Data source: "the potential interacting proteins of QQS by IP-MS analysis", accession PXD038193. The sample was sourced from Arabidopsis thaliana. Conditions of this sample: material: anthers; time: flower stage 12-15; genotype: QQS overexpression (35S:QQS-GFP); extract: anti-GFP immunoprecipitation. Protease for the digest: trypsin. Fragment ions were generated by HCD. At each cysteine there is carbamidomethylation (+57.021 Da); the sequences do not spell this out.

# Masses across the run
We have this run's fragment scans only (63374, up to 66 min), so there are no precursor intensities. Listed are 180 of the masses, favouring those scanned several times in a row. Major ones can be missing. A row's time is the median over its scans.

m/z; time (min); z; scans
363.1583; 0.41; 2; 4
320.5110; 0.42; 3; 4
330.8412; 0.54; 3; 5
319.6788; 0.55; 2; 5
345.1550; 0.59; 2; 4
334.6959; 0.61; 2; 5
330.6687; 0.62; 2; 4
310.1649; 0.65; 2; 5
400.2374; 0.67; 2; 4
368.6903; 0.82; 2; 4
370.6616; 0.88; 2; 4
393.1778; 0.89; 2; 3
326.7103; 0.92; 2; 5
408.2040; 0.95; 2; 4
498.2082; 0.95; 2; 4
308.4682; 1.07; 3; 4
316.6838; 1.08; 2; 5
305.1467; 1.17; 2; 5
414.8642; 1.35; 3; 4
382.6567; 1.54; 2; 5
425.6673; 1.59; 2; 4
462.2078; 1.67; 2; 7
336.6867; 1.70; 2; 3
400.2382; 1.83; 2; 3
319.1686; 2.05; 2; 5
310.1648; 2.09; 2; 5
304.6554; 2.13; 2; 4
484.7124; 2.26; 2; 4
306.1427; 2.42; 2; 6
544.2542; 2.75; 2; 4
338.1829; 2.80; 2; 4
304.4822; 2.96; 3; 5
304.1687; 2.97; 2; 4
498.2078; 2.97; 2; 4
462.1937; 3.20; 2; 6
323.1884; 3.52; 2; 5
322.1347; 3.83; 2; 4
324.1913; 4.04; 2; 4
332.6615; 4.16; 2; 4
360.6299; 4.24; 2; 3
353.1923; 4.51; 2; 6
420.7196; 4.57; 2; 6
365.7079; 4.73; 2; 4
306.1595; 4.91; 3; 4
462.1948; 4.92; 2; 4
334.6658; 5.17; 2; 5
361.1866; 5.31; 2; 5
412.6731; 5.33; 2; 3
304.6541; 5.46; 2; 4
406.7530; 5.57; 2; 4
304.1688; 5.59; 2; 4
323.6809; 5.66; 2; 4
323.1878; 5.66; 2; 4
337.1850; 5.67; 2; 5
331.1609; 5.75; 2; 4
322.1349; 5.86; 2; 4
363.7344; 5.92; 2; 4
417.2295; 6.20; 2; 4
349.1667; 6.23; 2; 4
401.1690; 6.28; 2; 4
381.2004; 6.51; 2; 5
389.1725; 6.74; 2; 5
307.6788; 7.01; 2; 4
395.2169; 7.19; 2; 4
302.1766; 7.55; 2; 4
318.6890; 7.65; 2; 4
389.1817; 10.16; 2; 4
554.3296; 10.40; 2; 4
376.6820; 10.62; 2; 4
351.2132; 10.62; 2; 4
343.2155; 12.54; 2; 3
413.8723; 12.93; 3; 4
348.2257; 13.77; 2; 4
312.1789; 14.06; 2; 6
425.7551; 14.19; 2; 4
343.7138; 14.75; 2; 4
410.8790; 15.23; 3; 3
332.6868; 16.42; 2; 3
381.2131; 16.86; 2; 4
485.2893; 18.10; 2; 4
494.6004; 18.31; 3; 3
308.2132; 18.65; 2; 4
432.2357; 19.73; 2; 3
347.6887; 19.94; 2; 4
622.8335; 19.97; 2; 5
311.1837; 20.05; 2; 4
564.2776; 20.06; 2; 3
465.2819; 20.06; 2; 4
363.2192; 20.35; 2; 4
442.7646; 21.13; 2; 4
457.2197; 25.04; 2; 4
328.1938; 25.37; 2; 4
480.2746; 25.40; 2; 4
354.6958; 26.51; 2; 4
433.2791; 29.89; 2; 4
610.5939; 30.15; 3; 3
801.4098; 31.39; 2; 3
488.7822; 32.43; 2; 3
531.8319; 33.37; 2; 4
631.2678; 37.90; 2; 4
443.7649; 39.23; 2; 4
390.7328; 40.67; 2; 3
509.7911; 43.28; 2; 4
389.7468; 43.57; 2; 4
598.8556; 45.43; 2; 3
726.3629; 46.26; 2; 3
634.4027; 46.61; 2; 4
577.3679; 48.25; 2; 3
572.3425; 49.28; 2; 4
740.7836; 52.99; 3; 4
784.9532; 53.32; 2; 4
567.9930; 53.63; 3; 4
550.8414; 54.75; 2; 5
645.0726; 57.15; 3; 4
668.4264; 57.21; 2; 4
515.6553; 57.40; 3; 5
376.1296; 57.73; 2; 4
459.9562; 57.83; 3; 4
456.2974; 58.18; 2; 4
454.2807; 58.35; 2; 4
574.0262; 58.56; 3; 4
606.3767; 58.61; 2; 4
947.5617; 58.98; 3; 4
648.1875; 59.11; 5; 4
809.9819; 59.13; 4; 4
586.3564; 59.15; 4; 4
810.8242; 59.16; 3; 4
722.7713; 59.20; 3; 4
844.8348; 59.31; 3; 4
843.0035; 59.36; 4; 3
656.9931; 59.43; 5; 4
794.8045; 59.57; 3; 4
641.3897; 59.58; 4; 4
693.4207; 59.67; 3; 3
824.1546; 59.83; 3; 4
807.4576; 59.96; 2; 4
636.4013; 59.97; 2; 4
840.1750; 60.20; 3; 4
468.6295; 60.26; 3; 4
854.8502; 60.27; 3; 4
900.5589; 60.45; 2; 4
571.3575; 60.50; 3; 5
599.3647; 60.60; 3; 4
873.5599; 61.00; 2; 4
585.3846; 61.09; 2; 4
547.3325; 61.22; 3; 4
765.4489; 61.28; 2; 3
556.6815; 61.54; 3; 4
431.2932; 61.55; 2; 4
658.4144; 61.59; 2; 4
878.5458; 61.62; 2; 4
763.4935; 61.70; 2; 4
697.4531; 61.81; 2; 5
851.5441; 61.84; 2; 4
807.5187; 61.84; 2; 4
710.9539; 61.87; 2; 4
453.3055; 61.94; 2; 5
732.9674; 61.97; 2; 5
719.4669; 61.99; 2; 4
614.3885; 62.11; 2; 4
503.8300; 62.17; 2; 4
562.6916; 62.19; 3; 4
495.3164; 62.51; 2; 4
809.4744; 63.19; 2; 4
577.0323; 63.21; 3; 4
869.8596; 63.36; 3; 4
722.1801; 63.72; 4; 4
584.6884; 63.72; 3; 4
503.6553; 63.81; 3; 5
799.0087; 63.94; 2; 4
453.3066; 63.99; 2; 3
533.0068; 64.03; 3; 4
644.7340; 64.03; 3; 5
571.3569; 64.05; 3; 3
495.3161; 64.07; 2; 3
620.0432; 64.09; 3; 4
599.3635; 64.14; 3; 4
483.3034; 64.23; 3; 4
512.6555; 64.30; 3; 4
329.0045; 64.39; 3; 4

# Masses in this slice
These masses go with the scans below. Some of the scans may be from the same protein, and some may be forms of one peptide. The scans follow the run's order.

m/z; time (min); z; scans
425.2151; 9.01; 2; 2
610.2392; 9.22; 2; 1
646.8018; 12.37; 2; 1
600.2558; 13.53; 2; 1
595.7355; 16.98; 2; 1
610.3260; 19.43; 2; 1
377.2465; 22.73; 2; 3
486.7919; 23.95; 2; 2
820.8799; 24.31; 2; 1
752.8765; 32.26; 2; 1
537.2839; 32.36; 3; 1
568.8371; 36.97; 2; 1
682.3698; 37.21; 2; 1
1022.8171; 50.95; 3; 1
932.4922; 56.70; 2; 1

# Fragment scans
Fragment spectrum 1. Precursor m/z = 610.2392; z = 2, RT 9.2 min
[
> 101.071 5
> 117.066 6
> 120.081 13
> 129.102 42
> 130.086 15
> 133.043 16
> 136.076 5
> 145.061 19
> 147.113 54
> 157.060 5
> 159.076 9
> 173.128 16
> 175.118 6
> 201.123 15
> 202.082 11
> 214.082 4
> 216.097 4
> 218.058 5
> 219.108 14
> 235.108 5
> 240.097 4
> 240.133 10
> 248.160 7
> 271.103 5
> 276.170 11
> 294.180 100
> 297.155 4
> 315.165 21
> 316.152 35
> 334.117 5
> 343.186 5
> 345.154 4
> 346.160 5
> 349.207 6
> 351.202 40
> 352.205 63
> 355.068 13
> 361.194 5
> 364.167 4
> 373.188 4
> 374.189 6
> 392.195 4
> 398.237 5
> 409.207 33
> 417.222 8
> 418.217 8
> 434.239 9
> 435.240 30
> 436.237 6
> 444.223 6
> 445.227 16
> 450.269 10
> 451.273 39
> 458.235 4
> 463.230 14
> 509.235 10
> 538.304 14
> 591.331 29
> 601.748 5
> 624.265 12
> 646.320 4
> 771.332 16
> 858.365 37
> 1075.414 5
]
Call: SGGCSFDCTTK
Probability correct: 0.99
Lower-ranked matches: none
Identified fragments: y1+ = 147.113, y2+ = 248.160, y3+ = 349.207, y4+ = 509.235, y5+ = 624.265, y6+ = 771.332, y7+ = 858.365, y9+ = 1075.414, b2+ = 145.061, b3+ = 202.082, y1-H2O+ = 129.102, y1-NH3+ = 130.086, a2+ = 117.066, immonium F = 120.081, immonium C(cam) = 133.043

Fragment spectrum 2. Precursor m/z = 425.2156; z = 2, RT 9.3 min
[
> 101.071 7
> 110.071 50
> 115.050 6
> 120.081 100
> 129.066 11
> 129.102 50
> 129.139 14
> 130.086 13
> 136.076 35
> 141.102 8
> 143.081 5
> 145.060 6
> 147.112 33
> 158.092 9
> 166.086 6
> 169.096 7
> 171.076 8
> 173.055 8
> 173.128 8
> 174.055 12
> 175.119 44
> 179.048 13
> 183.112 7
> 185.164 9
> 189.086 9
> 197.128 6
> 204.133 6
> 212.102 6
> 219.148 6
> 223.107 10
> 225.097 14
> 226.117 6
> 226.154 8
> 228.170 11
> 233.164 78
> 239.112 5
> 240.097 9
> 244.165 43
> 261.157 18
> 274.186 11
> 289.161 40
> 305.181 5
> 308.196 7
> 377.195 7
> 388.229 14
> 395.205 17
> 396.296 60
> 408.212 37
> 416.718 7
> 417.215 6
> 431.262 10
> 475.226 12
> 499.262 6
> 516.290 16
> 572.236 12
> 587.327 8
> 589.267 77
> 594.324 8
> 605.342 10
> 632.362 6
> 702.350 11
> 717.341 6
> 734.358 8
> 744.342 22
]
Call: FINADNR
Probability correct: 0.95
Lower-ranked matches: none
Identified fragments: y1+ = 175.119, y2+ = 289.161, y4+ = 475.226, y5+ = 589.267, y6+ = 702.350, b2+ = 261.157, y1-NH3+ = 158.092, y5-NH3+ = 572.236, a2+ = 233.164, immonium F = 120.081

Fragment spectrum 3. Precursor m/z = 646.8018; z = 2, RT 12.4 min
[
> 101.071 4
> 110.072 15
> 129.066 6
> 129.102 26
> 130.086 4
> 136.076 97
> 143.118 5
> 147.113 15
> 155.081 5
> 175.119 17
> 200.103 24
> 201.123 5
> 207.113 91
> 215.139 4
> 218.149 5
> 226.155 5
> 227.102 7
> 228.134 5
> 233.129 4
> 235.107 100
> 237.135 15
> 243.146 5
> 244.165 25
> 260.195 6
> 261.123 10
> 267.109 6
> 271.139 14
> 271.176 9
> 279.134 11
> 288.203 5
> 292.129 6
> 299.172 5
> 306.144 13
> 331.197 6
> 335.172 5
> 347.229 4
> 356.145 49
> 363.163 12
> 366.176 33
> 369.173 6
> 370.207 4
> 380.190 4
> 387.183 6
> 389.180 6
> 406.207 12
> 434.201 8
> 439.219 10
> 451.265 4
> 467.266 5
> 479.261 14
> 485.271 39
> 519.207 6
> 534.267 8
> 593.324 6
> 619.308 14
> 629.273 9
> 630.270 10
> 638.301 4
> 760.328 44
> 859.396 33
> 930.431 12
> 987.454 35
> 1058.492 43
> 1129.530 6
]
Call: YAAGAVDCPGSPK
Probability correct: 0.99
Lower-ranked matches: none
Identified fragments: y1+ = 147.113, y2+ = 244.165, y3+ = 331.197, y5+ = 485.271, y7+ = 760.328, y8+ = 859.396, y9+ = 930.431, y10+ = 987.454, y11+ = 1058.492, y12+ = 1129.530, b2+ = 235.107, b3+ = 306.144, b4+ = 363.163, b5+ = 434.201, y1-H2O+ = 129.102, y1-NH3+ = 130.086, y2-H2O+ = 226.155, y4-H2O+ = 370.207, a2+ = 207.113, a4+ = 335.172, a5+ = 406.207, AG-CO internal = 101.071, AG internal = 129.066, PG internal = 155.081, AAG internal = 200.103, GAV internal = 228.134, AAGA internal = 271.139, AGAV internal = 299.172, immonium Y = 136.076

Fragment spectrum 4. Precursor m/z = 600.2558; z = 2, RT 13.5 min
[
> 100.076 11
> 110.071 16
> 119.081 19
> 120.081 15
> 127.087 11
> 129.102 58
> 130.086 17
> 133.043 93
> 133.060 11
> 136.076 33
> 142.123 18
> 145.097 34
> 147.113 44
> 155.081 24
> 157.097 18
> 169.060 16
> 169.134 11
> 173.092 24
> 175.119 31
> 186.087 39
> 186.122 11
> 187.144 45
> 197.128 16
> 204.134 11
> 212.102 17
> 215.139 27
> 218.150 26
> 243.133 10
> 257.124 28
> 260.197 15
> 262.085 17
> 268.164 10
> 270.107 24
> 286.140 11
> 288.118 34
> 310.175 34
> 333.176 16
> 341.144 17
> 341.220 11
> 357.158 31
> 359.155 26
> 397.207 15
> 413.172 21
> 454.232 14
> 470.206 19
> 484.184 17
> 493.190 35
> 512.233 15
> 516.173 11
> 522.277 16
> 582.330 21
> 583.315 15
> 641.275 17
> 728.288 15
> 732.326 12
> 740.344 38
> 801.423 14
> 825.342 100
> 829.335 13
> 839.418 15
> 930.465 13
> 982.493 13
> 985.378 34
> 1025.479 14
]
Call: LTCPEECYK
Probability correct: 0.99
Lower-ranked matches: none
Identified fragments: y1+ = 147.113, y2+ = 310.175, y3+ = 470.206, y5+ = 728.288, y6+ = 825.342, y6++ = 413.172, y7+ = 985.378, y7++ = 493.190, b2+ = 215.139, y1-H2O+ = 129.102, y1-NH3+ = 130.086, y7-H2O++ = 484.184, b2-H2O+ = 197.128, b3-H2O+ = 357.158, a2+ = 187.144, CPEE internal = 516.173, immonium C(cam) = 133.043, immonium Y = 136.076

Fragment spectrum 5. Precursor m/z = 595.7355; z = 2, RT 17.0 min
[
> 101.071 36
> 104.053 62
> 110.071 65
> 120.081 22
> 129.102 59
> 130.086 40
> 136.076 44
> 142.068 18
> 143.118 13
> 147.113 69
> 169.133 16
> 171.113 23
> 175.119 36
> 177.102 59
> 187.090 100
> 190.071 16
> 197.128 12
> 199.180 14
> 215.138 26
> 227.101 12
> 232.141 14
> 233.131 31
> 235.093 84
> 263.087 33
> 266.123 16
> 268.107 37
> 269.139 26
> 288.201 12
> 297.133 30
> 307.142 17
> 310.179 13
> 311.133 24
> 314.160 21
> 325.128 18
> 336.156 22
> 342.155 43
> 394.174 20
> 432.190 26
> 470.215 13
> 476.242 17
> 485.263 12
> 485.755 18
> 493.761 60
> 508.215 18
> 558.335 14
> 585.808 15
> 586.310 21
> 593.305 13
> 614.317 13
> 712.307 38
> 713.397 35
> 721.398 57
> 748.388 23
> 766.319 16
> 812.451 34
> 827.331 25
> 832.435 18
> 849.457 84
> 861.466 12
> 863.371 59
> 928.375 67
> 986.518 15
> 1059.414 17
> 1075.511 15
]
Call: MMTDGFNSCK
Probability correct: 0.99
Lower-ranked matches: none
Identified fragments: y1+ = 147.113, y2+ = 307.142, y3+ = 394.174, y4+ = 508.215, y6+ = 712.307, y7+ = 827.331, y8+ = 928.375, y9+ = 1059.414, b2+ = 263.087, y1-H2O+ = 129.102, y1-NH3+ = 130.086, a2+ = 235.093, immonium M = 104.053, immonium F = 120.081

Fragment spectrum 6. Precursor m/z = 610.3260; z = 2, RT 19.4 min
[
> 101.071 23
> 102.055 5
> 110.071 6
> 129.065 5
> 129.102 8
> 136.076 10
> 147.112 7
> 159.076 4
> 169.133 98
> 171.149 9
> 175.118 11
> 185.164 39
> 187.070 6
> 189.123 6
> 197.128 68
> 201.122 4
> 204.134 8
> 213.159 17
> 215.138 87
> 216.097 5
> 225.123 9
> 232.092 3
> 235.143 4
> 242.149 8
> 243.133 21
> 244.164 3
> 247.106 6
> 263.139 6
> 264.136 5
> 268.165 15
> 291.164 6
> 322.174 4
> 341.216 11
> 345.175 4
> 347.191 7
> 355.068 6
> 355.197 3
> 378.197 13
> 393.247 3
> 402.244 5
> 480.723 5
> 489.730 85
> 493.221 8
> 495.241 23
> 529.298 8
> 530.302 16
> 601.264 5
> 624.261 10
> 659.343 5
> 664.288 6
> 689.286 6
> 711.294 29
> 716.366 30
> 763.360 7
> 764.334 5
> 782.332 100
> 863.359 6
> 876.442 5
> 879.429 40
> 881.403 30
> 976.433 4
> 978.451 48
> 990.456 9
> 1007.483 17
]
Call: VLQYGEQNIR
Probability correct: 0.99
Lower-ranked matches: none
Identified fragments: y1+ = 175.118, y3+ = 402.244, y4+ = 530.302, y5+ = 659.343, y6+ = 716.366, y7+ = 879.429, y8+ = 1007.483, b2+ = 213.159, b3+ = 341.216, y8-NH3+ = 990.456, y8-H2O++ = 495.241, a2+ = 185.164, immonium Q = 101.071, immonium E = 102.055, immonium Y = 136.076

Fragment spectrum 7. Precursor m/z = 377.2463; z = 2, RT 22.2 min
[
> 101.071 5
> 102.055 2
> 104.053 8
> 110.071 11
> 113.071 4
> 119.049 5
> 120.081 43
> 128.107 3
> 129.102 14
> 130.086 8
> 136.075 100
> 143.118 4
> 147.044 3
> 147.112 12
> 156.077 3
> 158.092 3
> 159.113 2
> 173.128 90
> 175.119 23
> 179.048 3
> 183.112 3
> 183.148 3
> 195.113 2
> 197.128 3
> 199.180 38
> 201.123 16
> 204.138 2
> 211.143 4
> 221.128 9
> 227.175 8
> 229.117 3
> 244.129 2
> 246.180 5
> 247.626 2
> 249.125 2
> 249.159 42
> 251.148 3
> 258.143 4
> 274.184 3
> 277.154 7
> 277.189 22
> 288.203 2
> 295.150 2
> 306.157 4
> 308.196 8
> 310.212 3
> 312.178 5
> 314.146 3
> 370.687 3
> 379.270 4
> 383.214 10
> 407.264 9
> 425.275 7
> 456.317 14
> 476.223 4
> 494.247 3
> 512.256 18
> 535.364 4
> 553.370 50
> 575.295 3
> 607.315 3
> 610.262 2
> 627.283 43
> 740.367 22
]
Call: ISPPVIK
Probability correct: 0.35
Lower-ranked matches: none
Identified fragments: y1+ = 147.112, y4+ = 456.317, y5+ = 553.370, y5++ = 277.189, b2+ = 201.123, y1-H2O+ = 129.102, y1-NH3+ = 130.086, b2-H2O+ = 183.112, a2+ = 173.128, PVI internal = 310.212, PPVI internal = 407.264

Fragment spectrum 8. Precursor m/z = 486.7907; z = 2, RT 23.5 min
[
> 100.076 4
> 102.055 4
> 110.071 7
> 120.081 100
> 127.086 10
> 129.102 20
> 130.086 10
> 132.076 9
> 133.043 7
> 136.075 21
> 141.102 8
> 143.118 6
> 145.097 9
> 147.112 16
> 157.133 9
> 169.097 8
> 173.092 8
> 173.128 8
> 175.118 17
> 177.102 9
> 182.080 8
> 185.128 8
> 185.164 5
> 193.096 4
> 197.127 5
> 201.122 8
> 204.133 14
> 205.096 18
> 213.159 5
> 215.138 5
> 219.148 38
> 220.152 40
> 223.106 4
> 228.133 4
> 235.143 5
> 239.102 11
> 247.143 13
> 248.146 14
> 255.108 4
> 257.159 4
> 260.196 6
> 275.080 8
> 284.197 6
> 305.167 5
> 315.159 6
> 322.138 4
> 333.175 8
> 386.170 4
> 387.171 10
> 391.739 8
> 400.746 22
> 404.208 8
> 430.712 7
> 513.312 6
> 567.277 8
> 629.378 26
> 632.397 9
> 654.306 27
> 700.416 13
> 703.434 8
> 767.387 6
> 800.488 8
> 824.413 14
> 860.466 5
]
Call: ATPATLASLK
Probability correct: 0.90
Lower-ranked matches: none
Identified fragments: y1+ = 147.112, y2+ = 260.196, y6+ = 632.397, y7+ = 703.434, y8+ = 800.488, y8++ = 400.746, b2+ = 173.092, y1-H2O+ = 129.102, y1-NH3+ = 130.086, y8-H2O++ = 391.739, a2+ = 145.097

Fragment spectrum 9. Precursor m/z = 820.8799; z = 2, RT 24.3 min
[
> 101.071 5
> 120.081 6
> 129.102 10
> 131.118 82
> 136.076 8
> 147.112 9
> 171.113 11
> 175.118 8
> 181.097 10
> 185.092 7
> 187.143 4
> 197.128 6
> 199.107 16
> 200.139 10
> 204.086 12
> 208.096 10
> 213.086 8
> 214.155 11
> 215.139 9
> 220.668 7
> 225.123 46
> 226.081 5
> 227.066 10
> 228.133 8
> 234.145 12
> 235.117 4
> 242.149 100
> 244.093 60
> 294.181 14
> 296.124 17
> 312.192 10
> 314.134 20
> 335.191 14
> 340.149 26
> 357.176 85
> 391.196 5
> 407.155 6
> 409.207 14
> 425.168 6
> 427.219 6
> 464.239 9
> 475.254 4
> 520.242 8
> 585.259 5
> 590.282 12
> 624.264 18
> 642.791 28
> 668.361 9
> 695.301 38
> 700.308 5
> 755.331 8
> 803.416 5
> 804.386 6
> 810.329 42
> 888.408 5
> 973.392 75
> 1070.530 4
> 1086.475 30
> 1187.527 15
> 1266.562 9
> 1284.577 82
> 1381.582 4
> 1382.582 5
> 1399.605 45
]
Call: LQDPTLYDACETSK
Probability correct: 0.99
Lower-ranked matches: none
Identified fragments: y1+ = 147.112, y2+ = 234.145, y3+ = 335.191, y4+ = 464.239, y5+ = 624.264, y6+ = 695.301, y7+ = 810.329, y8+ = 973.392, y9+ = 1086.475, y10+ = 1187.527, y11+ = 1284.577, y11++ = 642.791, y12+ = 1399.605, y12++ = 700.308, b2+ = 242.149, b3+ = 357.176, b6+ = 668.361, y1-H2O+ = 129.102, y10-H2O++ = 585.259, y11-H2O+ = 1266.562, y12-H2O+ = 1381.582, y12-NH3+ = 1382.582, y13-H2O++ = 755.331, b2-NH3+ = 225.123, b3-NH3+ = 340.149, a2+ = 214.155, PT-CO internal = 171.113, PT-H2O internal = 181.097, DP-CO internal = 185.092, TL-CO internal = 187.143, TL-H2O internal = 197.128, PT internal = 199.107, DP internal = 213.086, TL internal = 215.139, QD internal = 244.093, PTL-H2O internal = 294.181, DPT-H2O internal = 296.124, PTL internal = 312.192, DPT internal = 314.134, DPTL internal = 427.219, PTLY internal = 475.254, PTLYD internal = 590.282, immonium Q = 101.071, immonium Y = 136.076

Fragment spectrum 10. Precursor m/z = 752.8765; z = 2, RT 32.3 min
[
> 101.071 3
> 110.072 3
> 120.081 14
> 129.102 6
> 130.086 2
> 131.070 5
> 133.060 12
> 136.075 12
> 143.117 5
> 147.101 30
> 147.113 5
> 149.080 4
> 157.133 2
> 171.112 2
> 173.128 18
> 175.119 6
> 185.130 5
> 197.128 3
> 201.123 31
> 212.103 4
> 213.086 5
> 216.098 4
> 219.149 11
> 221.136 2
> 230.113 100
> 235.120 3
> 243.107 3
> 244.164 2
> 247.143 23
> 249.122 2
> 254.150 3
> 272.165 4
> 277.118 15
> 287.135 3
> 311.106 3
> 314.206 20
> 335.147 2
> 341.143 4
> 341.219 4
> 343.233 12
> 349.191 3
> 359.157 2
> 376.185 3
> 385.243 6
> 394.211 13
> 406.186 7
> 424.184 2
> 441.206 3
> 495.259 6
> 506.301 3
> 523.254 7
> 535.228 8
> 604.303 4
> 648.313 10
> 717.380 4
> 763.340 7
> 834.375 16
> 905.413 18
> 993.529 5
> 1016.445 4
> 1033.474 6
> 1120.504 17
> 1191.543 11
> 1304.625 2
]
Call: SLLASQAADIEACR
Probability correct: 0.99
Lower-ranked matches: none
Identified fragments: y1+ = 175.119, y2+ = 335.147, y3+ = 406.186, y4+ = 535.228, y5+ = 648.313, y6+ = 763.340, y7+ = 834.375, y8+ = 905.413, y9+ = 1033.474, y10+ = 1120.504, y11+ = 1191.543, y12+ = 1304.625, b2+ = 201.123, b3+ = 314.206, b4+ = 385.243, y9-NH3+ = 1016.445, a2+ = 173.128, ASQ internal = 287.135, immonium Q = 101.071

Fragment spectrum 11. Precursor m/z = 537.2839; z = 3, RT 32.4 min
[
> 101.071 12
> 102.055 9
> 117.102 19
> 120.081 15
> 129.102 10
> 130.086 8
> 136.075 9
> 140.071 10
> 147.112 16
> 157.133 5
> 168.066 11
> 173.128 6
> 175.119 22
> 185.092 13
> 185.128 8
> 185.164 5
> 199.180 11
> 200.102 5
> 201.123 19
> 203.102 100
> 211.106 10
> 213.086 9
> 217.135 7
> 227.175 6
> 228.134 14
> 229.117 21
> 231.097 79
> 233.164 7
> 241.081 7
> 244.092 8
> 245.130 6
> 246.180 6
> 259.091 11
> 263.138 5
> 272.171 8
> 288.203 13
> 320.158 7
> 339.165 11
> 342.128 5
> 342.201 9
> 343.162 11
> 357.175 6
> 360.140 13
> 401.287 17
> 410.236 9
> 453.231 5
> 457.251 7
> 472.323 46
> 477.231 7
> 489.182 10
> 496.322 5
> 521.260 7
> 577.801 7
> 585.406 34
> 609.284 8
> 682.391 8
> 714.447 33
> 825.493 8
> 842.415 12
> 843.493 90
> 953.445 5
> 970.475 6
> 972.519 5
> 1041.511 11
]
Call: VQDLLAQCGEHLVK
Probability correct: 0.90
Lower-ranked matches: none
Identified fragments: y1+ = 147.112, y2+ = 246.180, y4+ = 496.322, y6+ = 682.391, y7+ = 842.415, y8+ = 970.475, y9+ = 1041.511, y9++ = 521.260, y10++ = 577.801, b2+ = 228.134, b3+ = 343.162, y1-H2O+ = 129.102, y1-NH3+ = 130.086, y8-NH3+ = 953.445, y8-NH3++ = 477.231, b2-NH3+ = 211.106, immonium Q = 101.071, immonium E = 102.055
Probable second peptide in the scan: TEEEIALLR/2 at m/z 537.30, with y1+ = 175.119, b2+ = 231.097, y2+ = 288.203, b3+ = 360.140, y3+ = 401.287, y4+ = 472.323, b4+ = 489.182, y5+ = 585.406, y6+ = 714.447, y7+ = 843.493

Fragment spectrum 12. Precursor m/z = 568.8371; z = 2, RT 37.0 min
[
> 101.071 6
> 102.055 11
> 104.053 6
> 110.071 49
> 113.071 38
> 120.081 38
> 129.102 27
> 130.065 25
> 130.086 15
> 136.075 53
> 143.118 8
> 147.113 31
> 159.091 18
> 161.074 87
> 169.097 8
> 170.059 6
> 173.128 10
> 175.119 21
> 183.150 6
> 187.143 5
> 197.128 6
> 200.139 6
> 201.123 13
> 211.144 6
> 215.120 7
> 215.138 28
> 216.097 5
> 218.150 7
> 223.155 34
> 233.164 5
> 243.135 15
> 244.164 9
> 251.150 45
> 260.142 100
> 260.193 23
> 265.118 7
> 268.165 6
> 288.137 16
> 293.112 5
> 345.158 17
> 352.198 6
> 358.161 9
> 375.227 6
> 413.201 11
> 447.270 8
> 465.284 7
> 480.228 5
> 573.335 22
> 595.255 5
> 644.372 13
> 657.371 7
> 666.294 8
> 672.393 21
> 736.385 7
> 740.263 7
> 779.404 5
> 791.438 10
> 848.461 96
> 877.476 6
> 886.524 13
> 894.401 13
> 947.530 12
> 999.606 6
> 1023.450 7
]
Call: HLTIPTVDLK
Probability correct: 0.99
Lower-ranked matches: none
Identified fragments: y1+ = 147.113, y3+ = 375.227, y6+ = 672.393, y8+ = 886.524, y9+ = 999.606, b2+ = 251.150, b3+ = 352.198, b4+ = 465.284, b8+ = 877.476, y1-H2O+ = 129.102, y1-NH3+ = 130.086, b4-H2O+ = 447.270, a2+ = 223.155, PTVD internal = 413.201, immonium H = 110.071
Probable second peptide in the scan: IEDLADMMAK/2 at m/z 568.77, with y2+ = 218.150, b2+ = 243.135, b3+ = 358.161, y4+ = 480.228, y5+ = 595.255, y6+ = 666.294, y8+ = 894.401, y9+ = 1023.450

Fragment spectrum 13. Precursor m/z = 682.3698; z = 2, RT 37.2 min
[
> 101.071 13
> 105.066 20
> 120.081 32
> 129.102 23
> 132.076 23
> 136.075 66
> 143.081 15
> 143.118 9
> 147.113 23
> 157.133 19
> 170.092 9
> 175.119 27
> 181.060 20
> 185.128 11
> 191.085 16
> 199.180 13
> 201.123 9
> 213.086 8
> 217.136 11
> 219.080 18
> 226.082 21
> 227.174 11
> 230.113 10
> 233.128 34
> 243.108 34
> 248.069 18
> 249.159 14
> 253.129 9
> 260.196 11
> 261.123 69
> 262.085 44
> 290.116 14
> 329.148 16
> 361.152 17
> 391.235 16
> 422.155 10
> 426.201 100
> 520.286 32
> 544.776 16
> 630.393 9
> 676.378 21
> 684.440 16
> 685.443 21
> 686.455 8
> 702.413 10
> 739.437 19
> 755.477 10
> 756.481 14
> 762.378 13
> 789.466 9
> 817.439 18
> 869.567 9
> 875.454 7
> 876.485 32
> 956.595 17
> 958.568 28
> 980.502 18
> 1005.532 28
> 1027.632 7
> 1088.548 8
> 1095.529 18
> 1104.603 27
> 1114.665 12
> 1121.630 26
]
Call: NQYGGTILTQLR
Probability correct: 0.90
Lower-ranked matches: none
Identified fragments: y1+ = 175.119, y5+ = 630.393, y9+ = 958.568, y10+ = 1121.630, b2+ = 243.108, y10-NH3+ = 1104.603, b2-NH3+ = 226.082, immonium Q = 101.071, immonium Y = 136.075

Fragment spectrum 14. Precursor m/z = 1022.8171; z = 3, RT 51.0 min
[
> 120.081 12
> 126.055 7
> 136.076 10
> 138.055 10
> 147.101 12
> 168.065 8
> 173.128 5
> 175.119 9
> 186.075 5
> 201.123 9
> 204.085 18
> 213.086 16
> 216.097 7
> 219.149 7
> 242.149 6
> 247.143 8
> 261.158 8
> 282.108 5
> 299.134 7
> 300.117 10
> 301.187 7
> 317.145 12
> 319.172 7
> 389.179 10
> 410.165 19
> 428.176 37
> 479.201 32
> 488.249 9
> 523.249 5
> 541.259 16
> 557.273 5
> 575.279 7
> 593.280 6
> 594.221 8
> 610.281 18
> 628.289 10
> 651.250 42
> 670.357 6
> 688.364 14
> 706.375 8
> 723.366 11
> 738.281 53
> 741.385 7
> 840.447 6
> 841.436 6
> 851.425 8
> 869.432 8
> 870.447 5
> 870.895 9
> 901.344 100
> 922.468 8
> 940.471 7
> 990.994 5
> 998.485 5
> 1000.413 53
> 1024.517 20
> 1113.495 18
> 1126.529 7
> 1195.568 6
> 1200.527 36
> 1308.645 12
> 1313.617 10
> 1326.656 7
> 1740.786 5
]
Call: VFTGTSLYAGESLPDSQLSLVYSGDCGSR
Probability correct: 0.99
Lower-ranked matches: none
Identified fragments: y1+ = 175.119, y3+ = 319.172, y4+ = 479.201, y6+ = 651.250, y7+ = 738.281, y8+ = 901.344, y9+ = 1000.413, y10+ = 1113.495, y11+ = 1200.527, y12+ = 1313.617, y16+ = 1740.786, y16++ = 870.895, b2+ = 247.143, b7+ = 706.375, b8+ = 869.432, b9+ = 940.471, b11+ = 1126.529, b13+ = 1326.656, b5-H2O+ = 488.249, b6-H2O+ = 575.279, b7-H2O+ = 688.364, b8-H2O+ = 851.425, b9-H2O+ = 922.468, b12-H2O+ = 1195.568, b13-H2O+ = 1308.645, a2+ = 219.149, SL-CO internal = 173.128, SL internal = 201.123, PD internal = 213.086, SQ internal = 216.097, QL internal = 242.149, PDS-H2O internal = 282.108, PDS internal = 300.117, PDSQ internal = 428.176, PDSQL internal = 541.259, PDSQLS internal = 628.289, immonium F = 120.081, immonium Y = 136.076

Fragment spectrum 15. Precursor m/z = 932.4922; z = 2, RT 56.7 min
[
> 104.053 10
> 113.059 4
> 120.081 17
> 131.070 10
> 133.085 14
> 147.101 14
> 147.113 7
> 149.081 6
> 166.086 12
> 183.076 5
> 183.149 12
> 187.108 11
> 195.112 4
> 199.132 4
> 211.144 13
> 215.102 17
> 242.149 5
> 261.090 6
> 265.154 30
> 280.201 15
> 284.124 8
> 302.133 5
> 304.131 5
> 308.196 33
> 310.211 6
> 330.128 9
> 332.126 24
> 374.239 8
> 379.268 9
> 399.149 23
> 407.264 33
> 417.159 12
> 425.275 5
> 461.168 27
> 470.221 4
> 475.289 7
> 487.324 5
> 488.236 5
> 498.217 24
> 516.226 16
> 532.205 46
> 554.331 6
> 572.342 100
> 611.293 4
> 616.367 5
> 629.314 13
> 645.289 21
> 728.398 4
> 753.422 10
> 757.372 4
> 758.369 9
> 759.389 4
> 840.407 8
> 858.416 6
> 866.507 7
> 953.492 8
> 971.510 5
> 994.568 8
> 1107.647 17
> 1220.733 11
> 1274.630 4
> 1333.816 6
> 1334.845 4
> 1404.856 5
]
Call: DVDSVLQTLSSFPPIVF
Probability correct: 0.99
Lower-ranked matches: none
Identified fragments: y1+ = 166.086, y2+ = 265.154, y4+ = 475.289, y5+ = 572.342, b2+ = 215.102, b3+ = 330.128, b4+ = 417.159, b5+ = 516.226, b6+ = 629.314, b7+ = 757.372, b8+ = 858.416, b9+ = 971.510, b4-H2O+ = 399.149, b5-H2O+ = 498.217, b6-H2O+ = 611.293, b8-H2O+ = 840.407, b9-H2O+ = 953.492, b12-H2O+ = 1274.630, a2+ = 187.108, a3+ = 302.133, a5+ = 488.236, PI-CO internal = 183.149, PP internal = 195.112, PI internal = 211.144, LQ internal = 242.149, PPI internal = 308.196, PIV internal = 310.211, PPIV internal = 407.264, immonium F = 120.081

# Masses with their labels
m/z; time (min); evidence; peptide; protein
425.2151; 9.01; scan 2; FINADNR; CKA2
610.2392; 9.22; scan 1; SGGCSFDCTTK; Uncharacterized protein (A0MEM9)
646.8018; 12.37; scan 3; YAAGAVDCPGSPK; MIRO1
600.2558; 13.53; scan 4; LTCPEECYK; Uncharacterized protein (A0MEM9)
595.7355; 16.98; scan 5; MMTDGFNSCK; GGAT2
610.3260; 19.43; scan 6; VLQYGEQNIR; RPN1B
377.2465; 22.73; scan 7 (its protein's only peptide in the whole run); ISPPVIK (only a guess); RTNLB21, if the peptide is right (rests on one peptide)
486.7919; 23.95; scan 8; ATPATLASLK; At1g03400
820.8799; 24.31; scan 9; LQDPTLYDACETSK; SBT1.4
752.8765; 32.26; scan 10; SLLASQAADIEACR; EIF(ISO)4G1
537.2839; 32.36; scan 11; VQDLLAQCGEHLVK; RPN1B
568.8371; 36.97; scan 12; HLTIPTVDLK; At1g03400
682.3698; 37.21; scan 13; NQYGGTILTQLR; TWN2
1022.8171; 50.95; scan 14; VFTGTSLYAGESLPDSQLSLVYSGDCGSR; SBT1.4
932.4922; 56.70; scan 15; DVDSVLQTLSSFPPIVF; DHS2

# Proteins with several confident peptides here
- Scans 1 and 4: 2 peptides of Uncharacterized protein (A0MEM9). These scans cover residues 85-93 and 108-118 of its 126 residues.
- Scans 6 and 11: 2 peptides of 26S proteasome non-ATPase regulatory subunit 2 homolog B (RPN1B, Q6XJG8). These scans cover residues 614-627 and 660-669 of its 891 residues.
- Scans 8 and 12: 2 peptides of 1-aminocyclopropane-1-carboxylate oxidase homolog 4 (At1g03400, Q94A78). These scans cover residues 37-46 and 53-62 of its 351 residues.
- Scans 9 and 14: 2 peptides of Subtilisin-like protease SBT1.4 (SBT1.4, Q9LVJ1). These scans cover residues 359-387 and 645-658 of its 777 residues.